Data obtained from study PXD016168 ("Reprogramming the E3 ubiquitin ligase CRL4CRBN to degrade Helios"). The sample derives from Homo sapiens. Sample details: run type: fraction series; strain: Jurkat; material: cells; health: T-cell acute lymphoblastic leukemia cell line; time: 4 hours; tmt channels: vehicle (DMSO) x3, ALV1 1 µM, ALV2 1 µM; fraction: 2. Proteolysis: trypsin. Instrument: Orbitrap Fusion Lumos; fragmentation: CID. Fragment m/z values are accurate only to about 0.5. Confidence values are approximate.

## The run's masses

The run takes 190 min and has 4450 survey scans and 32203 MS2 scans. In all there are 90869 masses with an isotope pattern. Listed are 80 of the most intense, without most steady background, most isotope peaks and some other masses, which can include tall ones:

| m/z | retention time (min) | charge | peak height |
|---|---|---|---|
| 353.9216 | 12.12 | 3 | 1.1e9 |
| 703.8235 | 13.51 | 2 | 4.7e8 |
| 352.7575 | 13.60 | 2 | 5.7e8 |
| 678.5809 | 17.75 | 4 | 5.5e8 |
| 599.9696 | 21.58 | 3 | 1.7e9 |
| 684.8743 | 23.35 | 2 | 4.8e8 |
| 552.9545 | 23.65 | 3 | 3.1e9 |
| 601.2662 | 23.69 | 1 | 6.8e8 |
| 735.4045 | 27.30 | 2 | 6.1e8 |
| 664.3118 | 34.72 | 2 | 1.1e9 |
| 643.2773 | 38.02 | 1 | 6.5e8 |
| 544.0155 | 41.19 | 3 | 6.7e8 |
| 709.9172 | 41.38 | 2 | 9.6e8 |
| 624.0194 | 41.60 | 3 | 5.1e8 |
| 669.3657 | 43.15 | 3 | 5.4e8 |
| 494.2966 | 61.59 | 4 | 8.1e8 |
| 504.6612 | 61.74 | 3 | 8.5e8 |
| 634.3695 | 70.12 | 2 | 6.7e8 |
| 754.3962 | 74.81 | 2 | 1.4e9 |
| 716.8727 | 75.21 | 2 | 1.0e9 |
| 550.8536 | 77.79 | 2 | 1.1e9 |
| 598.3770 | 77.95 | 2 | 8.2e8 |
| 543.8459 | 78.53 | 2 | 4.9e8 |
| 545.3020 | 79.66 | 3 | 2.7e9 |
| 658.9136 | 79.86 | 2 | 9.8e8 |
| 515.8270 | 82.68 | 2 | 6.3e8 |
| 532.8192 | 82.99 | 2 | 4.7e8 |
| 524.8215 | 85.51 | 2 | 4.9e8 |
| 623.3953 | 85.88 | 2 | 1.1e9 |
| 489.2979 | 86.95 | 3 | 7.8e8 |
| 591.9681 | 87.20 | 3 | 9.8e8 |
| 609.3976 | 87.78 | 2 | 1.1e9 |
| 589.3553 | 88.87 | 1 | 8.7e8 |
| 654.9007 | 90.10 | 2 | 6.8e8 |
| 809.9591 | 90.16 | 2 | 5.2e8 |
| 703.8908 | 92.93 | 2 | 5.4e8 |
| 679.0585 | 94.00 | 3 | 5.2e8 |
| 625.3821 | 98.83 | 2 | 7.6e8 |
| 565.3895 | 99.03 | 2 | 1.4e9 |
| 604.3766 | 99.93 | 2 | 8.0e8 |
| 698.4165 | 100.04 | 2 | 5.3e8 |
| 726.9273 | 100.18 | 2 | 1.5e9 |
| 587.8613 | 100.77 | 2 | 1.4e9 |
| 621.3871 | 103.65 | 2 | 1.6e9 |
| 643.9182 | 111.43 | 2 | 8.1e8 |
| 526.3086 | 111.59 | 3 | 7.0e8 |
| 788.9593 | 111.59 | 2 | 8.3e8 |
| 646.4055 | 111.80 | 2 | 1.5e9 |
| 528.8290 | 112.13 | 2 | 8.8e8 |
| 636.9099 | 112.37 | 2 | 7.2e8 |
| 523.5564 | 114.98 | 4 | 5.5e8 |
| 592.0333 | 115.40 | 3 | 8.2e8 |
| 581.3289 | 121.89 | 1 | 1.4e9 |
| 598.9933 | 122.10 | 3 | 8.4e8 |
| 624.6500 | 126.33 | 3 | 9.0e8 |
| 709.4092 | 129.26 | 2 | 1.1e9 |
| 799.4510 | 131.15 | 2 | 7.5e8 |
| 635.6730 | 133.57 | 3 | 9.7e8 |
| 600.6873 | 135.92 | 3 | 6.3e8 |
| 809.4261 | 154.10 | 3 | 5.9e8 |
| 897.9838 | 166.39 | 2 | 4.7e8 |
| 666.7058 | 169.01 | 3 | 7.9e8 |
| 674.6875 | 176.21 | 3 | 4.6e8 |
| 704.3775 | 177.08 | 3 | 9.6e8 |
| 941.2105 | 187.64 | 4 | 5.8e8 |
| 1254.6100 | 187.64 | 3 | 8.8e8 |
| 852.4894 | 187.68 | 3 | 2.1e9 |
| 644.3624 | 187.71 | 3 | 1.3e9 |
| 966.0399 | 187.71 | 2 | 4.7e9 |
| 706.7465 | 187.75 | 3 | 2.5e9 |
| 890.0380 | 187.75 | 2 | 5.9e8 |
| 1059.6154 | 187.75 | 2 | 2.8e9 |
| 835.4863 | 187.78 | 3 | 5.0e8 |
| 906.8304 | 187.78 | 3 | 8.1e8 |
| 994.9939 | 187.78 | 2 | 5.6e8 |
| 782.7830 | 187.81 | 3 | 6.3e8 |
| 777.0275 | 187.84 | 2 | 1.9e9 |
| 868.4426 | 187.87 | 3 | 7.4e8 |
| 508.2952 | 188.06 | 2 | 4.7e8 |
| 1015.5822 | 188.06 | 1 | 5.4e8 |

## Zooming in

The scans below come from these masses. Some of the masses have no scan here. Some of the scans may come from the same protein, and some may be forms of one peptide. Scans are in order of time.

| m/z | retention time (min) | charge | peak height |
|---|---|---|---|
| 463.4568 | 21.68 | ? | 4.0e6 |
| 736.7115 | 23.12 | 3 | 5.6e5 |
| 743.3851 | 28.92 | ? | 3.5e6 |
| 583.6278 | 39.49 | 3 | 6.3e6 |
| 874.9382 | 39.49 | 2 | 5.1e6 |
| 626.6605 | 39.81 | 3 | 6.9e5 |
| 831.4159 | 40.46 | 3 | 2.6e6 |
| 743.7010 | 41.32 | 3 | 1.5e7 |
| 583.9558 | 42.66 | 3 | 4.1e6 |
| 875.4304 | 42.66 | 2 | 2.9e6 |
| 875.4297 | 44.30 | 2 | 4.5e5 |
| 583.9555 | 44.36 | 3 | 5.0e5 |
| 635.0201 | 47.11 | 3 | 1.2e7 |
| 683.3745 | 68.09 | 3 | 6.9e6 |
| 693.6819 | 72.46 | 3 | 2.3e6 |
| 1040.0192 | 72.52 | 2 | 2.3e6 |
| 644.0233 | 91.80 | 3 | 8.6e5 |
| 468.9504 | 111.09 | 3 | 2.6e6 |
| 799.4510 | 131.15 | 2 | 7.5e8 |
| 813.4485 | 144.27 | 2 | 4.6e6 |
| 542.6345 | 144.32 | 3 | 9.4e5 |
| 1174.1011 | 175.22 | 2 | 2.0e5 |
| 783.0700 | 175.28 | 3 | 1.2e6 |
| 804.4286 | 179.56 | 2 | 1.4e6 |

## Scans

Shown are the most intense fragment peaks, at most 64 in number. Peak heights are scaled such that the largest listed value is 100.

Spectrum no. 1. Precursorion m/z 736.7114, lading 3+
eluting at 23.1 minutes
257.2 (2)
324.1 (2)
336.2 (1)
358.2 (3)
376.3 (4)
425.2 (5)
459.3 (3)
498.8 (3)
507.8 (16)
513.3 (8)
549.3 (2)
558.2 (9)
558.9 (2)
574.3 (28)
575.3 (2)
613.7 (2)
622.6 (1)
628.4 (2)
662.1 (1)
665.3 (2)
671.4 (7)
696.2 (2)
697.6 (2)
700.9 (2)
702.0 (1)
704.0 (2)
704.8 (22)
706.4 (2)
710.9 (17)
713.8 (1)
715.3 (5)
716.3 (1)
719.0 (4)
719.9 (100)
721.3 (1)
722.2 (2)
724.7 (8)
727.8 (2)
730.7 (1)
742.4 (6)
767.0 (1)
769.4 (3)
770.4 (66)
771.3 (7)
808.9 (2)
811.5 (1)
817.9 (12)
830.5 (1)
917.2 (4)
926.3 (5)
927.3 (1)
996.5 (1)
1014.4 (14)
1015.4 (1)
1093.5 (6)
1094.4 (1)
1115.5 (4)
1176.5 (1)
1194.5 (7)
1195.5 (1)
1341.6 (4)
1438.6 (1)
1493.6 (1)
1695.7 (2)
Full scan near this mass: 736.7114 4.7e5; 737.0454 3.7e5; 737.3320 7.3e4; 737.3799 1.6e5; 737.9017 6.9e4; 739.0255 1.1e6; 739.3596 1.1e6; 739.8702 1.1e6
Peak labels:
y1 +K[TMT6plex]	376.3
y2 +H	513.3
y4 +SD	715.3
y7 +PSD	1014.4
y7++	507.8
y8 +T	1115.5
y8++	558.2
y10 +PE	1341.6
y11++ +P	719.9
y12++ +V	769.4
y13++ +P	817.9
b3 +[TMT6plex]-TQD	574.3
b5 +PV	770.4
b8 +PPE	1093.5
b9 +T	1194.5
b12 +PSD	1493.6
y9-H2O++	613.7
y11-H2O++	710.9
a5	742.4
b3 isotope	575.3
y4 isotope	716.3
b5 isotope	771.3
y7 isotope	1015.4
b8 isotope	1094.4
b9 isotope	1195.5
Best match: [TMT6plex]-TQDPVPPETPSDSDHK[TMT6plex]
P(correct): 0.99

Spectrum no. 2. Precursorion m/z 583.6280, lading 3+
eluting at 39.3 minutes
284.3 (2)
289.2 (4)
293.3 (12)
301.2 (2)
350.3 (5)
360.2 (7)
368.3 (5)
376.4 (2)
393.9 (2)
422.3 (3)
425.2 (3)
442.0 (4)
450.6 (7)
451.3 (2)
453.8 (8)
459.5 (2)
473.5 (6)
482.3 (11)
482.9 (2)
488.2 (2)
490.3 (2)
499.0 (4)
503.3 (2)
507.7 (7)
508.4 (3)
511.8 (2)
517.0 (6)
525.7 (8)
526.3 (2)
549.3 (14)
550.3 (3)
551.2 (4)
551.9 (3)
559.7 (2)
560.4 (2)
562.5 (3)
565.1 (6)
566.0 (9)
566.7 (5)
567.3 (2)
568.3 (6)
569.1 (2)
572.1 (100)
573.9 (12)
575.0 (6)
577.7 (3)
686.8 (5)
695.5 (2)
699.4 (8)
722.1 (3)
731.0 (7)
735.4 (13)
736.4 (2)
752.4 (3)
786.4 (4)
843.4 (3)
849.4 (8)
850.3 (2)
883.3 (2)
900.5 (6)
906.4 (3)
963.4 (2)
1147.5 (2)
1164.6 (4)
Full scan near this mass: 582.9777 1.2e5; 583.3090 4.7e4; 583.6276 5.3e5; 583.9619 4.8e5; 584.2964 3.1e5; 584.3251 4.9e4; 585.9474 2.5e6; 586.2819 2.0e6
Peak labels:
y2 +NR	289.2
y3 +A	360.2
y4 +Q	488.2
y5++ +P	293.3
y6 +N	699.4
y7 +S	786.4
y8 +G	843.4
y9 +G	900.5
y9++	450.6
y10++ +N	507.7
b3 +[TMT6plex]-GYV	549.3
b4 +W	735.4
b5 +N	849.4
b6 +G	906.4
b7++ +G	482.3
b9 +SN	1164.6
b12++ +PQA	731.0
y5-H2O	567.3
y5-NH3	568.3
b9-H2O++	573.9
b3 isotope	550.3
b4 isotope	736.4
b5 isotope	850.3
Best match: [TMT6plex]-GYVWNGGSNPQANR
P(correct): 0.99

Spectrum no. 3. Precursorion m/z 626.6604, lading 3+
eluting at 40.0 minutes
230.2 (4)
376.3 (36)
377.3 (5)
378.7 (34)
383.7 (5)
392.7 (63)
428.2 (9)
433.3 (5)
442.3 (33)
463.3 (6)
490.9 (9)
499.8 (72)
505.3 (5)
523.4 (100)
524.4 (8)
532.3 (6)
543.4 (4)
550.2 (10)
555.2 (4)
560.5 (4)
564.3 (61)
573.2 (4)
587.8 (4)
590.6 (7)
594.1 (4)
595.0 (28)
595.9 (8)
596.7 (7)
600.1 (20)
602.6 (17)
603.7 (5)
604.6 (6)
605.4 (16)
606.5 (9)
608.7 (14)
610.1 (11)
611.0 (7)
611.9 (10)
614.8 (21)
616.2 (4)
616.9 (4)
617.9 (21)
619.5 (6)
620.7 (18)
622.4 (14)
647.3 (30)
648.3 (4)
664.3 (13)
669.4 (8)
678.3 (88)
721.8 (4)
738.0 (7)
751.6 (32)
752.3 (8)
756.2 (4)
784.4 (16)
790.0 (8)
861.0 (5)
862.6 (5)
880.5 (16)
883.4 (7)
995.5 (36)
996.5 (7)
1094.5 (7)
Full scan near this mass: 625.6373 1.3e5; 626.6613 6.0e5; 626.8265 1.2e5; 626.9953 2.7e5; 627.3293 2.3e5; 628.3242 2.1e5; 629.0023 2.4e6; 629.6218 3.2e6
Peak labels:
y1 +K[TMT6plex]	376.3
y2 +F	523.4
y3 +V	622.4
y4 +E	751.6
y5 +E	880.5
y6 +D	995.5
y7 +V	1094.5
y10++ +QDH	738.0
b3 +[TMT6plex]-SSQ	532.3
b4 +D	647.3
b5 +H	784.4
b5++	392.7
b6 +V	883.4
b6++	442.3
b7++ +D	499.8
b8++ +E	564.3
b10++ +EV	678.3
y2-H2O	505.3
y3-NH3	605.4
b6-H2O++	433.3
b7-H2O++	490.9
b8-H2O++	555.2
b10-H2O++	669.4
parent-H2O+++	620.7
y1 isotope	377.3
y2 isotope	524.4
b4 isotope	648.3
y6 isotope	996.5
Best match: [TMT6plex]-SSQDHVDEEVFK[TMT6plex]
P(correct): 0.99

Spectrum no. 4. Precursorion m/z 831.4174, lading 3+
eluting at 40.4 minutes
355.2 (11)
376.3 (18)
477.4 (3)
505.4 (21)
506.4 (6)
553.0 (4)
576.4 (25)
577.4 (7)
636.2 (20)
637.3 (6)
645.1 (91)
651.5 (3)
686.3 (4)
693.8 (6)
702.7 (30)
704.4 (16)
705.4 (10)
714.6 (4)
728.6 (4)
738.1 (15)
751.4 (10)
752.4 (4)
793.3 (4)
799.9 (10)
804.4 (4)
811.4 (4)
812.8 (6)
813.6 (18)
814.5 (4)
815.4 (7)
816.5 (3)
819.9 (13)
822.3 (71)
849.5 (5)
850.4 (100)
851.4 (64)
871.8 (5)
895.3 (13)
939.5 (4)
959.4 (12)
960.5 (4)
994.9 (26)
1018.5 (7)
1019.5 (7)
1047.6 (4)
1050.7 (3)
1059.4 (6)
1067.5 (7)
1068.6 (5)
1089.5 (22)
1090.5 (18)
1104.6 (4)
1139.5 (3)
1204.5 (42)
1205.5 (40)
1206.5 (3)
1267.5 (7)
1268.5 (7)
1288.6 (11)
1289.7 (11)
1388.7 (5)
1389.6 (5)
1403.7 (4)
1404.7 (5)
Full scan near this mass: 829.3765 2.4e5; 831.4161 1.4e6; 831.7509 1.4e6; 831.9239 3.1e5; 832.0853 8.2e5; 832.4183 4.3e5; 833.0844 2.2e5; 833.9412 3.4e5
Peak labels:
y1 +K[TMT6plex]	376.3
y2 +E	505.4
y3 +A	576.4
y4 +Q	704.4
y7 +SQQ	1047.6
y8 +G	1104.6
y8++	553.0
y10 +PS	1288.6
y10++	645.1
y11 +D	1403.7
y11++	702.7
y12++ +A	738.1
y14++ +PA	822.3
b4	751.4
b5 +V	850.4
b7 +PA	1018.5
b8 +A	1089.5
b9 +D	1204.5
b10++ +P	651.5
b11 +S	1388.7
b15++	895.3
b16++ +Q	959.4
b17++ +A	994.9
y5-NH3	815.4
y2 isotope	506.4
y3 isotope	577.4
y4 isotope	705.4
b4 isotope	752.4
y5-NH3 isotope	816.5
b5 isotope	851.4
b8 isotope	1090.5
b9 isotope	1205.5
b11 isotope	1389.6
Best match: [TMT6plex]-DYENVPAADPSGSQQQAEK[TMT6plex]
P(correct): 0.99

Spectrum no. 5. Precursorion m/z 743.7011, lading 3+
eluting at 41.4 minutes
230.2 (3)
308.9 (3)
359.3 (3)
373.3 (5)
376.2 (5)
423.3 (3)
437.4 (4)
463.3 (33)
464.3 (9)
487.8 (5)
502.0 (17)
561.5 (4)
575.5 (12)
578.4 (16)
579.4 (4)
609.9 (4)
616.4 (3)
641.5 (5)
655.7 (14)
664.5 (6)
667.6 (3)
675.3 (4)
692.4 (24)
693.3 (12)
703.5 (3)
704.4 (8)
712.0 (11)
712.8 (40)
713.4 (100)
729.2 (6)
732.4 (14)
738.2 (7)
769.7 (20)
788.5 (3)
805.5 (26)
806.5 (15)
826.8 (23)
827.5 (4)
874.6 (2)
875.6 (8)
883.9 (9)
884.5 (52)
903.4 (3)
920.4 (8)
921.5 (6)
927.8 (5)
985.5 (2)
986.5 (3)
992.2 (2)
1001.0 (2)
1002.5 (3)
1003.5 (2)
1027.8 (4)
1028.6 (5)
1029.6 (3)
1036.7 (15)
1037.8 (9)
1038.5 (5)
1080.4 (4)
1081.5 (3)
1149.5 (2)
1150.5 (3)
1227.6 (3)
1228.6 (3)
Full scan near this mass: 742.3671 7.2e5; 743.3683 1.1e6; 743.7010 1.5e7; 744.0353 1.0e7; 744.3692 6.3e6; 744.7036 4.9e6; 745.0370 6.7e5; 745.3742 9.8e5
Peak labels:
y1 +K[TMT6plex]	376.2
y2 +S	463.3
y3 +D	578.4
y4 +N	692.4
y5 +L	805.5
y6 +D	920.4
y7 +C[Carbamidomethyl]	1080.4
y8 +F	1227.6
b3 +[TMT6plex]-RTE	616.4
b3++	308.9
b4++ +E	373.3
b5++ +Q	437.4
b6 +E	1002.5
b6++	502.0
b7 +F	1149.5
b7++	575.5
b8++ +C[Carbamidomethyl]	655.7
b9++ +D	712.8
b10++ +L	769.7
b11++ +N	826.8
b12++ +D	883.9
y1-NH3	359.3
y4-NH3	675.3
y5-NH3	788.5
y6-NH3	903.4
b6-NH3	985.5
y2 isotope	464.3
y3 isotope	579.4
y4 isotope	693.3
y5 isotope	806.5
y7 isotope	1081.5
Best match: [TMT6plex]-RTEEQEFC[Carbamidomethyl]DLNDSK[TMT6plex]
P(correct): 0.99

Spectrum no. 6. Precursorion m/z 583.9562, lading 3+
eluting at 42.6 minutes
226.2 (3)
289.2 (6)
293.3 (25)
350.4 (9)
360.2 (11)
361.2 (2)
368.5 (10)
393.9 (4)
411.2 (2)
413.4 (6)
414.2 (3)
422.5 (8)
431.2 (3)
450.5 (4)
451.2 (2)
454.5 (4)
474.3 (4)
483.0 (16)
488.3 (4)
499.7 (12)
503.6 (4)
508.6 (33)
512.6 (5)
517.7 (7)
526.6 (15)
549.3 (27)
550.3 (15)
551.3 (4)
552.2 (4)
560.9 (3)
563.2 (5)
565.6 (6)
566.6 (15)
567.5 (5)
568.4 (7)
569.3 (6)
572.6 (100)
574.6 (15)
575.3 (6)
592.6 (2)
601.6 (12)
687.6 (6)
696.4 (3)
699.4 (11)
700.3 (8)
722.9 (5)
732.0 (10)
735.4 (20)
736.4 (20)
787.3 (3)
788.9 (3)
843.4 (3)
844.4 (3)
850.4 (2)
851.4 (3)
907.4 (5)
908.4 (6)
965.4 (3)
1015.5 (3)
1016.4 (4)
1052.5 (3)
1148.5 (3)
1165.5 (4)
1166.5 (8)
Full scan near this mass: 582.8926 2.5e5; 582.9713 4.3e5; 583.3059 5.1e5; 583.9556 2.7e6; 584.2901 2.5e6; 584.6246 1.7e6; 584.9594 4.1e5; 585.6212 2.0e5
Relative to scan 2, this peptide measures about 0.98 Da heavier. Shared peaks include that scan's b3, b4, y2, y3, y4, y5++, y6 and y8.
Peak labels:
y2 +NR	289.2
y3 +A	360.2
y4 +Q	488.3
y5++ +P	293.3
y6 +N	699.4
y6++	350.4
y7++ +S	393.9
y8 +G	843.4
y10 +N[Deamidated]G	1015.5
y10++	508.6
y11++ +W	601.6
b3 +[TMT6plex]-GYV	549.3
b4 +W	735.4
b4++	368.5
b5 +N[Deamidated]	850.4
b6 +G	907.4
b7++ +G	483.0
b8++ +S	526.6
b9 +N	1165.5
b9-H2O++	574.6
y10-NH3++ or y10-H2O++	499.7
y3 isotope	361.2
Best match: [TMT6plex]-GYVWN[Deamidated]GGSNPQANR
P(correct): 0.85
Lower-ranked matches: other (prob. 0.15)

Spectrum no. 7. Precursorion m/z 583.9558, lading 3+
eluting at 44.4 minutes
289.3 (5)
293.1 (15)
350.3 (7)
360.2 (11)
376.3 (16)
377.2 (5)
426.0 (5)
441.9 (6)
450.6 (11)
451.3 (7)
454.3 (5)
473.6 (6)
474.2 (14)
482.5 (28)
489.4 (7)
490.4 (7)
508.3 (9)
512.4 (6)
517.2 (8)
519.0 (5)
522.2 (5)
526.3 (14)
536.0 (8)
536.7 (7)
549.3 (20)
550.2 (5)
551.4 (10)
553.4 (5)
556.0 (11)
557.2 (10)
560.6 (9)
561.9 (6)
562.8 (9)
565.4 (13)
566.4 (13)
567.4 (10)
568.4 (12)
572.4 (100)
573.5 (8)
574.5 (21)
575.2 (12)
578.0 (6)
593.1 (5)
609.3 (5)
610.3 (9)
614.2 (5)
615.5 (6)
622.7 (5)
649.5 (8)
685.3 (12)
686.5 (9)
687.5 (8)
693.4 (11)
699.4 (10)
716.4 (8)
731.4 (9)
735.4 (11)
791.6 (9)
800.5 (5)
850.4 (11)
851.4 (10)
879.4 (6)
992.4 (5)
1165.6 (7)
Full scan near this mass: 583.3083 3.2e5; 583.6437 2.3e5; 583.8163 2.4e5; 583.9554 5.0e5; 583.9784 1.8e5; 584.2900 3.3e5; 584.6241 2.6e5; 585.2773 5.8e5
Same precursor as scan 6, but 2 min later. Shared peaks include that scan's b8++, b9, y2, y3, y5++, y6, y6++ and y10++.
Peak labels:
y2 +NR	289.3
y3 +A	360.2
y5++ +PQ	293.1
y6 +N	699.4
y6++	350.3
y9++ +GGS	450.6
y10++ +N[Deamidated]	508.3
b3 +[TMT6plex]-GYV	549.3
b4 +W	735.4
b5 +N[Deamidated]	850.4
b8++ +GGS	526.3
b9 +N	1165.6
b12++ +PQA	731.4
b8-H2O++	517.2
b9-H2O++	574.5
b3 isotope	550.2
Best match: [TMT6plex]-GYVWN[Deamidated]GGSNPQANR
P(correct): 0.98

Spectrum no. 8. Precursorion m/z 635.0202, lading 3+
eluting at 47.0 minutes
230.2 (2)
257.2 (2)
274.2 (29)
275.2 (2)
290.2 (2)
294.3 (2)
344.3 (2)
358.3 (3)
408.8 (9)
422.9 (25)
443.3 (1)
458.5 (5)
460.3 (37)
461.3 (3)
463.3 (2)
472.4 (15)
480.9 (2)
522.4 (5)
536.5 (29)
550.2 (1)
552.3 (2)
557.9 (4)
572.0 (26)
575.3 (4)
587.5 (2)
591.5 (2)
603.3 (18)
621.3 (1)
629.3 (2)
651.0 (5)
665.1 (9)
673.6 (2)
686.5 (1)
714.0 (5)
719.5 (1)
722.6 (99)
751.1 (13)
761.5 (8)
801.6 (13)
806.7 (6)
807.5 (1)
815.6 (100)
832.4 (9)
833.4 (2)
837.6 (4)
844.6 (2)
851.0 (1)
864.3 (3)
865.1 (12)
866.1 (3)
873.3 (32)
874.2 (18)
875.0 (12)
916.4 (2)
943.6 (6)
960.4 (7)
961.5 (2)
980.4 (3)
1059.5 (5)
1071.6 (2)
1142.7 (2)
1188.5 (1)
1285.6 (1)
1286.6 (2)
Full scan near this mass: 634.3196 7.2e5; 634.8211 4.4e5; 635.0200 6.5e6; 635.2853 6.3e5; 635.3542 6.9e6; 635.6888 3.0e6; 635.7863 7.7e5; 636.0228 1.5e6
Peak labels:
y2 +VR	274.2
y4 +GE	460.3
y5 +D	575.3
y6 +W	761.5
y7 +A	832.4
y8 +Q	960.4
y9 +V	1059.5
y10 +E	1188.5
b1 +[TMT6plex]-K[TMT6plex]	587.5
b2++ +Q	358.3
b3 +E	844.6
b3++	422.9
b4 +V	943.6
b5++ +Q	536.5
b6 +A	1142.7
b6++	572.0
b7++ +W	665.1
b8++ +D	722.6
b9++ +G	751.1
b10++ +E	815.6
b11++ +V	865.1
y2-NH3	257.2
b4++ or y8-NH3++	472.4
y4 isotope	461.3
y7 isotope	833.4
y8 isotope	961.5
Best match: [TMT6plex]-K[TMT6plex]QEVQAWDGEVR
P(correct): 0.99

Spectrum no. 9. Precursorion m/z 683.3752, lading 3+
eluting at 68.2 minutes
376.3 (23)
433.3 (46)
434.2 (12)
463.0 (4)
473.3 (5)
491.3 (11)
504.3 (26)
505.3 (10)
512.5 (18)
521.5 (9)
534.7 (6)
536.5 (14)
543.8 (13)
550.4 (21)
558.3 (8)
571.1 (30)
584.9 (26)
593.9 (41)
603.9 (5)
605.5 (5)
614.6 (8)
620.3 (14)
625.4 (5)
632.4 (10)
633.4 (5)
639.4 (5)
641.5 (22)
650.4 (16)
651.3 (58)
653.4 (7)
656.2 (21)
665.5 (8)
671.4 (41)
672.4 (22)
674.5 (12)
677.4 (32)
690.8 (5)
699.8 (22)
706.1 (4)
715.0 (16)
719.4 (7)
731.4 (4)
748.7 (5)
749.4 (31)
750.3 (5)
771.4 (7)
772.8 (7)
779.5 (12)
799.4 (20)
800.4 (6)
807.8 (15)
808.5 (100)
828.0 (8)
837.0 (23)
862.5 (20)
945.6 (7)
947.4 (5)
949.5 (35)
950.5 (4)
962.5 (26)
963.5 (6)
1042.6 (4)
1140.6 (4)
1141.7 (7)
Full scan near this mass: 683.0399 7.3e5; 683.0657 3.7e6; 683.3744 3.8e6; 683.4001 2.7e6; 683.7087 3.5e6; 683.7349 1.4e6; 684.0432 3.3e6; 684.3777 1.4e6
Peak labels:
y1 +K[TMT6plex]	376.3
y2 +D	491.3
y3 +E	620.3
y4 +E	749.4
y5 +I	862.5
y6 +S	949.5
y7++ +H	543.8
y8++ +Y	625.4
b3 +[TMT6plex]-NTL	558.3
b4 +I	671.4
b5 +Q	799.4
b6 +Y	962.5
b7++ +H	550.4
b8++ +S	593.9
b9++ +I	650.4
b10++ +E	715.0
b11++ +E	779.5
b12++ +D	837.0
y4-H2O	731.4
b4-H2O	653.4
b8-H2O++	584.9
b9-H2O++	641.5
b12-H2O++	828.0
parent-H2O+++	677.4
b4 isotope	672.4
y4 isotope	750.3
b5 isotope	800.4
y6 isotope	950.5
b6 isotope	963.5
Best match: [TMT6plex]-NTLIQYHSIEEDK[TMT6plex]
P(correct): 0.99

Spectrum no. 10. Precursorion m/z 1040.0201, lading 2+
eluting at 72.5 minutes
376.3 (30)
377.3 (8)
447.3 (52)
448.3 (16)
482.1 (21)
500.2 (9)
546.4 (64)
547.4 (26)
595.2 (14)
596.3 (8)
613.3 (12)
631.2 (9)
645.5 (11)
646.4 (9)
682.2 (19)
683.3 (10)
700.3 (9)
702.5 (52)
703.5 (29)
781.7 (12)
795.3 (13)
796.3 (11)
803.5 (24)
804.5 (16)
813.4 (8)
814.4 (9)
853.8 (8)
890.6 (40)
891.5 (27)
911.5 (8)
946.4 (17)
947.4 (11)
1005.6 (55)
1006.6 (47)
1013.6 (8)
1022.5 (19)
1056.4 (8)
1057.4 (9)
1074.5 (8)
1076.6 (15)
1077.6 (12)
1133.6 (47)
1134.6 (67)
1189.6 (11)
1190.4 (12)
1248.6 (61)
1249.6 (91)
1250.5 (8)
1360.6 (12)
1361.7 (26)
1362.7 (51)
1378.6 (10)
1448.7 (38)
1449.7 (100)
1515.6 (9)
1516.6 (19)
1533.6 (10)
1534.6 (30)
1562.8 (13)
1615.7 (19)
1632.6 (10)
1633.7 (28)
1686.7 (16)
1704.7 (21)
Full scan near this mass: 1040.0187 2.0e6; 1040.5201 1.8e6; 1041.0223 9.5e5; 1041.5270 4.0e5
Peak labels:
y1 +K[TMT6plex]	376.3
y2 +A	447.3
y3 +V	546.4
y4 +V	645.5
y5 +G	702.5
y6 +T	803.5
y7 +S	890.6
y8 +D	1005.6
y9 +A	1076.6
y10 +G	1133.6
y11 +D	1248.6
y12 +L	1361.7
y13 +S	1448.7
y17++	911.5
b6	631.2
b9 +SLD	946.4
b11 +GA	1074.5
b12 +D	1189.6
b16	1533.6
b17 +V	1632.6
b5-H2O	500.2
b6-H2O	613.3
b7-H2O	700.3
b8-H2O	813.4
b11-H2O	1056.4
b16-H2O	1515.6
y1 isotope	377.3
y2 isotope	448.3
y3 isotope	547.4
y5 isotope	703.5
y6 isotope	804.5
y7 isotope	891.5
b9 isotope	947.4
y9 isotope	1077.6
Best match: EEDGSLSLDGADSTGVVAK[TMT6plex]
P(correct): 0.99

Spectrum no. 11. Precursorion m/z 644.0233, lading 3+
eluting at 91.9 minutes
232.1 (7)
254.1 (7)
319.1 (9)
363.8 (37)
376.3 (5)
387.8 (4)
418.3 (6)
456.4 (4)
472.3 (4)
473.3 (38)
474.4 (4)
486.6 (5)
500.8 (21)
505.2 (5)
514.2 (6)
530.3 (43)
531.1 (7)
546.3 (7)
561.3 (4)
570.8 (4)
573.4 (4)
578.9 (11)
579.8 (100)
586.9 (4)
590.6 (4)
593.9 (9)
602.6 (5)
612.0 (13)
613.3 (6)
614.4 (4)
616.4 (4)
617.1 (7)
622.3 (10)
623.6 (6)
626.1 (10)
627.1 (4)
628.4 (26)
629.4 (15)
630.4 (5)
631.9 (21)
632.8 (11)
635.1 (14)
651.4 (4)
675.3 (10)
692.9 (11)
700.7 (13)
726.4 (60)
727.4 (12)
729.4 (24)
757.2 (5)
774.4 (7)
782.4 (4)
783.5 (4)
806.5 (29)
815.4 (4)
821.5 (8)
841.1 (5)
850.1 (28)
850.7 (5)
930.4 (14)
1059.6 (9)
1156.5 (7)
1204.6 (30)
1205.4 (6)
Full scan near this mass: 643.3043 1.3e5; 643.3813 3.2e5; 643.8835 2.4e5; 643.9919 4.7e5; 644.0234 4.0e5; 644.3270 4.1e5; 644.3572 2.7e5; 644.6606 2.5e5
Peak labels:
y1 +K[TMT6plex]	376.3
y2 +P	473.3
y3 +G	530.3
y4 +V	629.4
y5 +P	726.4
y5++	363.8
y9	1156.5
y9++	578.9
b6	774.4
b10	1204.6
b11++ +P	651.4
b12++ +V	700.7
b13++ +G	729.4
b10-H2O++	593.9
a4	546.3
y2 isotope	474.4
y4 isotope	630.4
y5 isotope	727.4
b10 isotope	1205.4
Best match: [TMT6plex]-SAADSISES[Formyl]VPVGPK[TMT6plex]
P(correct): 0.60
Lower-ranked matches: [TMT6plex]-SAADSIS[Formyl]ESVPVGPK[TMT6plex] (prob. 0.25); other (prob. 0.15)

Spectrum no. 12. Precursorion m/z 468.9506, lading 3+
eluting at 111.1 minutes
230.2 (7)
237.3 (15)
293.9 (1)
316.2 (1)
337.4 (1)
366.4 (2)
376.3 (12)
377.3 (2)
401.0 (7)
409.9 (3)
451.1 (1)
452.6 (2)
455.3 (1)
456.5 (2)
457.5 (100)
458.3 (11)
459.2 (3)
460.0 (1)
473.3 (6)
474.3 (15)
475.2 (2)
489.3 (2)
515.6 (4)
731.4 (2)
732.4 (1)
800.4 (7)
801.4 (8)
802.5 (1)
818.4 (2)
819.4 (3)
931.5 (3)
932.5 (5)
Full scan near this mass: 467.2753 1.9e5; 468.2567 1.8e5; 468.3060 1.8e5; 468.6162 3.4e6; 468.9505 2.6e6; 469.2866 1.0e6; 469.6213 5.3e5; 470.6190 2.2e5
Peak labels:
y1 +K[TMT6plex]	376.3
y2 +I	489.3
y4 +LE	731.4
y4++	366.4
y5 +S	818.4
y5++	409.9
y6++ +E	474.3
b2 +[TMT6plex]-DL	458.3
y5-H2O	800.4
y5-NH3	801.4
y1 isotope	377.3
b2 isotope	459.2
y4 isotope	732.4
y5-NH3 isotope	802.5
Best match: [TMT6plex]-DLESLEIK[TMT6plex]
P(correct): 0.90

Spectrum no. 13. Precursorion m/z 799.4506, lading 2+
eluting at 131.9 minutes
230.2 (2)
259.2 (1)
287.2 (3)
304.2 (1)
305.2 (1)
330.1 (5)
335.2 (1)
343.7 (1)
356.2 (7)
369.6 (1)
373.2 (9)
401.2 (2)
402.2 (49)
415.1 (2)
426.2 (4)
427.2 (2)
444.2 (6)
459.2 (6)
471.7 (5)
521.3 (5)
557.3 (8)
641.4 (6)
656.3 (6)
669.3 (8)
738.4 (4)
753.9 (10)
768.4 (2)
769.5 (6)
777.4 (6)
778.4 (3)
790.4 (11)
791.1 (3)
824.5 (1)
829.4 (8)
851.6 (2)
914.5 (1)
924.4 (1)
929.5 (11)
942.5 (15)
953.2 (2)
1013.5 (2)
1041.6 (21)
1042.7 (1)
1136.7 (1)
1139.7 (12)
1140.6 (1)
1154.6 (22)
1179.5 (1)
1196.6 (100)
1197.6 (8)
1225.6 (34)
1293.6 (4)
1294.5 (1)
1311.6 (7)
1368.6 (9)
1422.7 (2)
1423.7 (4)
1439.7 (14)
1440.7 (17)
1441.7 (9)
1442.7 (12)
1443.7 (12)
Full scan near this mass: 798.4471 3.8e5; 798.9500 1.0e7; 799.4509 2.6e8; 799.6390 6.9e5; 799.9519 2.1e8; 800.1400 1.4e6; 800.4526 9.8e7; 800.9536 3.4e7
Peak labels:
y3 +PTR	373.2
y4 +A	444.2
y5 +L	557.3
y7 +LV	769.5
y8 +C[Carbamidomethyl]	929.5
y10 +PI	1139.7
y11 +G	1196.6
y12 +D	1311.6
b1 +[TMT6plex]-G	287.2
b2 +D	402.2
b3 +G	459.2
b5 +PI	669.3
b6 +C[Carbamidomethyl]	829.4
b7 +L	942.5
b8 +V	1041.6
b9 +L	1154.6
b10 +A	1225.6
b12 +PT	1423.7
y3-NH3	356.2
y4-H2O	426.2
y12-H2O	1293.6
b7-H2O	924.4
a5	641.4
parent-H2O++	790.4
b8 isotope	1042.7
y10 isotope	1140.6
y11 isotope	1197.6
y12-H2O isotope	1294.5
Best match: [TMT6plex]-GDGPIC[Carbamidomethyl]LVLAPTR
P(correct): 0.99

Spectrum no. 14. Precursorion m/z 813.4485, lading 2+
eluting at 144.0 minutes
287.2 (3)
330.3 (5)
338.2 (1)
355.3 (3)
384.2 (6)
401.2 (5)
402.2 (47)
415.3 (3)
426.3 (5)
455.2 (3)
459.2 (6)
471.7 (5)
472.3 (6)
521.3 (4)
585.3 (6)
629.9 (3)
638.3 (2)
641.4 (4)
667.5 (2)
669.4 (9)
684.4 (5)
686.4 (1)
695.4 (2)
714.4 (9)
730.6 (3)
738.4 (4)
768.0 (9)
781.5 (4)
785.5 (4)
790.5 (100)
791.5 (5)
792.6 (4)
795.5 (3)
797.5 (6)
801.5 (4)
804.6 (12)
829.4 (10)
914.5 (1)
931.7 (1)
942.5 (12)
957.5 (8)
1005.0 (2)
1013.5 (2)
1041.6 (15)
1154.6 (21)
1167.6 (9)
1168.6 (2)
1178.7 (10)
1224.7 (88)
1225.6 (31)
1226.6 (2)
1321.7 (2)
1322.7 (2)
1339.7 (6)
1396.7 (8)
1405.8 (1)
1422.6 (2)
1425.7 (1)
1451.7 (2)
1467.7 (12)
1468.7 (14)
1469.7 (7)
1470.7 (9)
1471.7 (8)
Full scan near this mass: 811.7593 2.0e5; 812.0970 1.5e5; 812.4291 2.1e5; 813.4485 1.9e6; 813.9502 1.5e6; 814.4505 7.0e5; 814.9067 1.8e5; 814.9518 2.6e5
Relative to scan 13, this peptide measures about 28.00 Da heavier. The peaks in common include that scan's b2, b3, b5, b6, b7, b8 and b9. Moved by the same mass: scan 13's b12 to 1451.7, y3 to 401.2, y4 to 472.3, y5 to 585.3, y7 to 797.5.
Peak labels:
y3 +PT[Formyl]R	401.2
y4 +A	472.3
y5 +L	585.3
y6 +V	684.4
y7 +L	797.5
y8 +C[Carbamidomethyl]	957.5
y10 +PI	1167.6
y11 +G	1224.7
y12 +D	1339.7
b2 +[TMT6plex]-GD	402.2
b3 +G	459.2
b5 +PI	669.4
b6 +C[Carbamidomethyl]	829.4
b7 +L	942.5
b8 +V	1041.6
b9 +L	1154.6
b12 +APT[Formyl]	1451.7
y4-NH3	455.2
y12-H2O	1321.7
a5	641.4
a8	1013.5
parent-H2O++	804.6
y10 isotope	1168.6
Best match: [TMT6plex]-GDGPIC[Carbamidomethyl]LVLAPT[Formyl]R
P(correct): 0.85
Lower-ranked matches: other (prob. 0.15)

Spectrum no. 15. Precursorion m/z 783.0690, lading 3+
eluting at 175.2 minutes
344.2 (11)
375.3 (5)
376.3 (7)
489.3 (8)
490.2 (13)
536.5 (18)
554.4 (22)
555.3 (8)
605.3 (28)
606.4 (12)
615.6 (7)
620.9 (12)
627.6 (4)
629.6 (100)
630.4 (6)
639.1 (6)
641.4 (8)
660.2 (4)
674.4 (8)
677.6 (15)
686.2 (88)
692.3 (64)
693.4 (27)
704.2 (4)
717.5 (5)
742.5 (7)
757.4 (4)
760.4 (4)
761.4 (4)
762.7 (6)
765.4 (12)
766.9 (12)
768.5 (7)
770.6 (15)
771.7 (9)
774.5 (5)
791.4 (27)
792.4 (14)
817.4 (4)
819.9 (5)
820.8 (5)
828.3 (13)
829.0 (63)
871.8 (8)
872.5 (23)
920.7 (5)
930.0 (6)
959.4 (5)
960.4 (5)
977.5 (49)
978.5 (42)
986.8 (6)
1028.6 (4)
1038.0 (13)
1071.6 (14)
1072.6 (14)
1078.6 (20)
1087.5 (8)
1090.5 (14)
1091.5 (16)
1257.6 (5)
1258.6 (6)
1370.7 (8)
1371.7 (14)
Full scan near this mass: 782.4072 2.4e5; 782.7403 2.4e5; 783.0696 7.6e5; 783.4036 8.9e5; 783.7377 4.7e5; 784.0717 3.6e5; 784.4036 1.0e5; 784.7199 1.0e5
Peak labels:
y3 +TVR	375.3
y4 +D	490.2
y5 +D	605.3
y6 +S	692.3
y7 +V	791.4
y8 +W	977.5
y8++	489.3
y9 +L	1090.5
b1 +[TMT6plex]-N	344.2
b3 +PL	554.4
b4 +S	641.4
b5 +T	742.5
b8 +SNQ	1071.6
b9 +W	1257.6
b9++	629.6
b10 +L	1370.7
b10++	686.2
b12++ +WV	828.3
b13++ +S	871.8
b17++	1087.5
y6-H2O	674.4
y8-H2O	959.4
y10-H2O	1258.6
b14-H2O++	920.7
b16-H2O++	1028.6
b3 isotope	555.3
y5 isotope	606.4
y6 isotope	693.4
y7 isotope	792.4
Best match: [TMT6plex]-NPLSTSNQWLWVSDDTVR
P(correct): 0.99

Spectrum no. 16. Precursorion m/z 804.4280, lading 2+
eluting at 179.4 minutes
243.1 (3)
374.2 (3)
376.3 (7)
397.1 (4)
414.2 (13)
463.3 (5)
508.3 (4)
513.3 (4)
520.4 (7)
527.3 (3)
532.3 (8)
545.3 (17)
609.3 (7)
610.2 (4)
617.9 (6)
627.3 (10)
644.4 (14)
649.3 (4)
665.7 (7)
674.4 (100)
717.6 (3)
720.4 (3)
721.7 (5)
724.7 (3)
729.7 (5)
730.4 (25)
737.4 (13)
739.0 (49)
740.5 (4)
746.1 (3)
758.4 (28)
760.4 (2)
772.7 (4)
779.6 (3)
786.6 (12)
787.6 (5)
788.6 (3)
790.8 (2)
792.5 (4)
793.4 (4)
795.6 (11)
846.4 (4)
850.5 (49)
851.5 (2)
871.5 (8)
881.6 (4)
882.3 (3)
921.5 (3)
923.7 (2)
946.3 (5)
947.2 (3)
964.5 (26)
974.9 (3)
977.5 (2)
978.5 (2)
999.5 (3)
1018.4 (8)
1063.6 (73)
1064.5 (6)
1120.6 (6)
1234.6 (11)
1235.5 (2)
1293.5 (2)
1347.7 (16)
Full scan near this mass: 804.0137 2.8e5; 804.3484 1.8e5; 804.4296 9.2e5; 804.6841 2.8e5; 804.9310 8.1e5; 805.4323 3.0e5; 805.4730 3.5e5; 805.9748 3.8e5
Peak labels:
y3 +LEL	374.2
y5 +GN	545.3
y6 +V	644.4
y7 +N	758.4
y8 +I	871.5
y9 +Q	999.5
b2 +[TMT6plex]-DY	508.3
b3 +T	609.3
b4 +Q	737.4
b5 +I	850.5
b6 +N	964.5
b7 +V	1063.6
b8 +G	1120.6
b9 +N	1234.6
b10 +L	1347.7
y2-H2O	243.1
y5-H2O	527.3
y6-NH3	627.3
b4-NH3	720.4
parent-H2O++	795.6
b3 isotope	610.2
b5 isotope	851.5
b7 isotope	1064.5
b9 isotope	1235.5
Best match: [TMT6plex]-DYTQINVGNLEL
P(correct): 0.99

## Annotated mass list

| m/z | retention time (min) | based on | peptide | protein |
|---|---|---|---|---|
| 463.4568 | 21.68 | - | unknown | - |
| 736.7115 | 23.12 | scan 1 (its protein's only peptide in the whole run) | [TMT6plex]-TQDPVPPETPSDSDHK[TMT6plex] | MED19 (rests on one peptide) |
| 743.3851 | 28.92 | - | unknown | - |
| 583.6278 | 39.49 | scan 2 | [TMT6plex]-GYVWNGGSNPQANR | RIOK1 |
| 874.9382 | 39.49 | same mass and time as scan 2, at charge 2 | [TMT6plex]-GYVWNGGSNPQANR | RIOK1 |
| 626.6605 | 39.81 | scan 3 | [TMT6plex]-SSQDHVDEEVFK[TMT6plex] | RIOK1 |
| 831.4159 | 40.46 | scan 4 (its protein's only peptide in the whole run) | [TMT6plex]-DYENVPAADPSGSQQQAEK[TMT6plex] | LAX1 (rests on one peptide) |
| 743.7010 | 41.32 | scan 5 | [TMT6plex]-RTEEQEFC[Carbamidomethyl]DLNDSK[TMT6plex] | DTWD1 |
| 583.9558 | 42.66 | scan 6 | [TMT6plex]-GYVWN[Deamidated]GGSNPQANR | RIOK1 |
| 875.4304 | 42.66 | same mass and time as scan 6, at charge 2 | [TMT6plex]-GYVWN[Deamidated]GGSNPQANR | RIOK1 |
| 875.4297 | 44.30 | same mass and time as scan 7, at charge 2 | [TMT6plex]-GYVWN[Deamidated]GGSNPQANR | RIOK1 |
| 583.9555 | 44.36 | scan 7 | [TMT6plex]-GYVWN[Deamidated]GGSNPQANR | RIOK1 |
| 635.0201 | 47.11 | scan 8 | [TMT6plex]-K[TMT6plex]QEVQAWDGEVR | USP5 |
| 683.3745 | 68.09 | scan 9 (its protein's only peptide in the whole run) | [TMT6plex]-NTLIQYHSIEEDK[TMT6plex] | STARD4 (rests on one peptide) |
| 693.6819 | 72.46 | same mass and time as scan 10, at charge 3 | EEDGSLSLDGADSTGVVAK[TMT6plex] | TRIM28 |
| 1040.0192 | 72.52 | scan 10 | EEDGSLSLDGADSTGVVAK[TMT6plex] | TRIM28 |
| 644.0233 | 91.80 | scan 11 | [TMT6plex]-SAADSISES[Formyl]VPVGPK[TMT6plex] (site uncertain) | USP5 |
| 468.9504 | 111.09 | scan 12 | [TMT6plex]-DLESLEIK[TMT6plex] | VPS13B |
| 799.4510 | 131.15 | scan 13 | [TMT6plex]-GDGPIC[Carbamidomethyl]LVLAPTR | DDX17 (or a close relative) |
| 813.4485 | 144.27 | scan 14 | [TMT6plex]-GDGPIC[Carbamidomethyl]LVLAPT[Formyl]R | DDX17 (or a close relative) |
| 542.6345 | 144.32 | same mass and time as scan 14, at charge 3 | [TMT6plex]-GDGPIC[Carbamidomethyl]LVLAPT[Formyl]R | DDX17 (or a close relative) |
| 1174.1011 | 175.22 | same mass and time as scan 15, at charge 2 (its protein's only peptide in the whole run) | [TMT6plex]-NPLSTSNQWLWVSDDTVR | USP30 (rests on one peptide) |
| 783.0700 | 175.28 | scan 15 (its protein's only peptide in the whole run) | [TMT6plex]-NPLSTSNQWLWVSDDTVR | USP30 (rests on one peptide) |
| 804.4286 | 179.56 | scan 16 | [TMT6plex]-DYTQINVGNLEL | DDX17 |

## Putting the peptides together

- Scans 2, 3, 6 and 7: 2 peptides of Serine/threonine-protein kinase RIO1 (RIOK1, Q9BRS2). These scans cover residues 82-95 and 415-426 of its 568 residues.
- Scans 8 and 11: 2 peptides of Ubiquitin carboxyl-terminal hydrolase 5 (USP5, P45974). These scans cover residues 163-174 and 779-793 of its 858 residues.
- Scans 13, 14 and 16: 2 peptides of Probable ATP-dependent RNA helicase DDX17 (DDX17, Q92841). These scans cover residues 242-254 and 373-384 of its 729 residues. 1 of the peptides could also come from a close relative.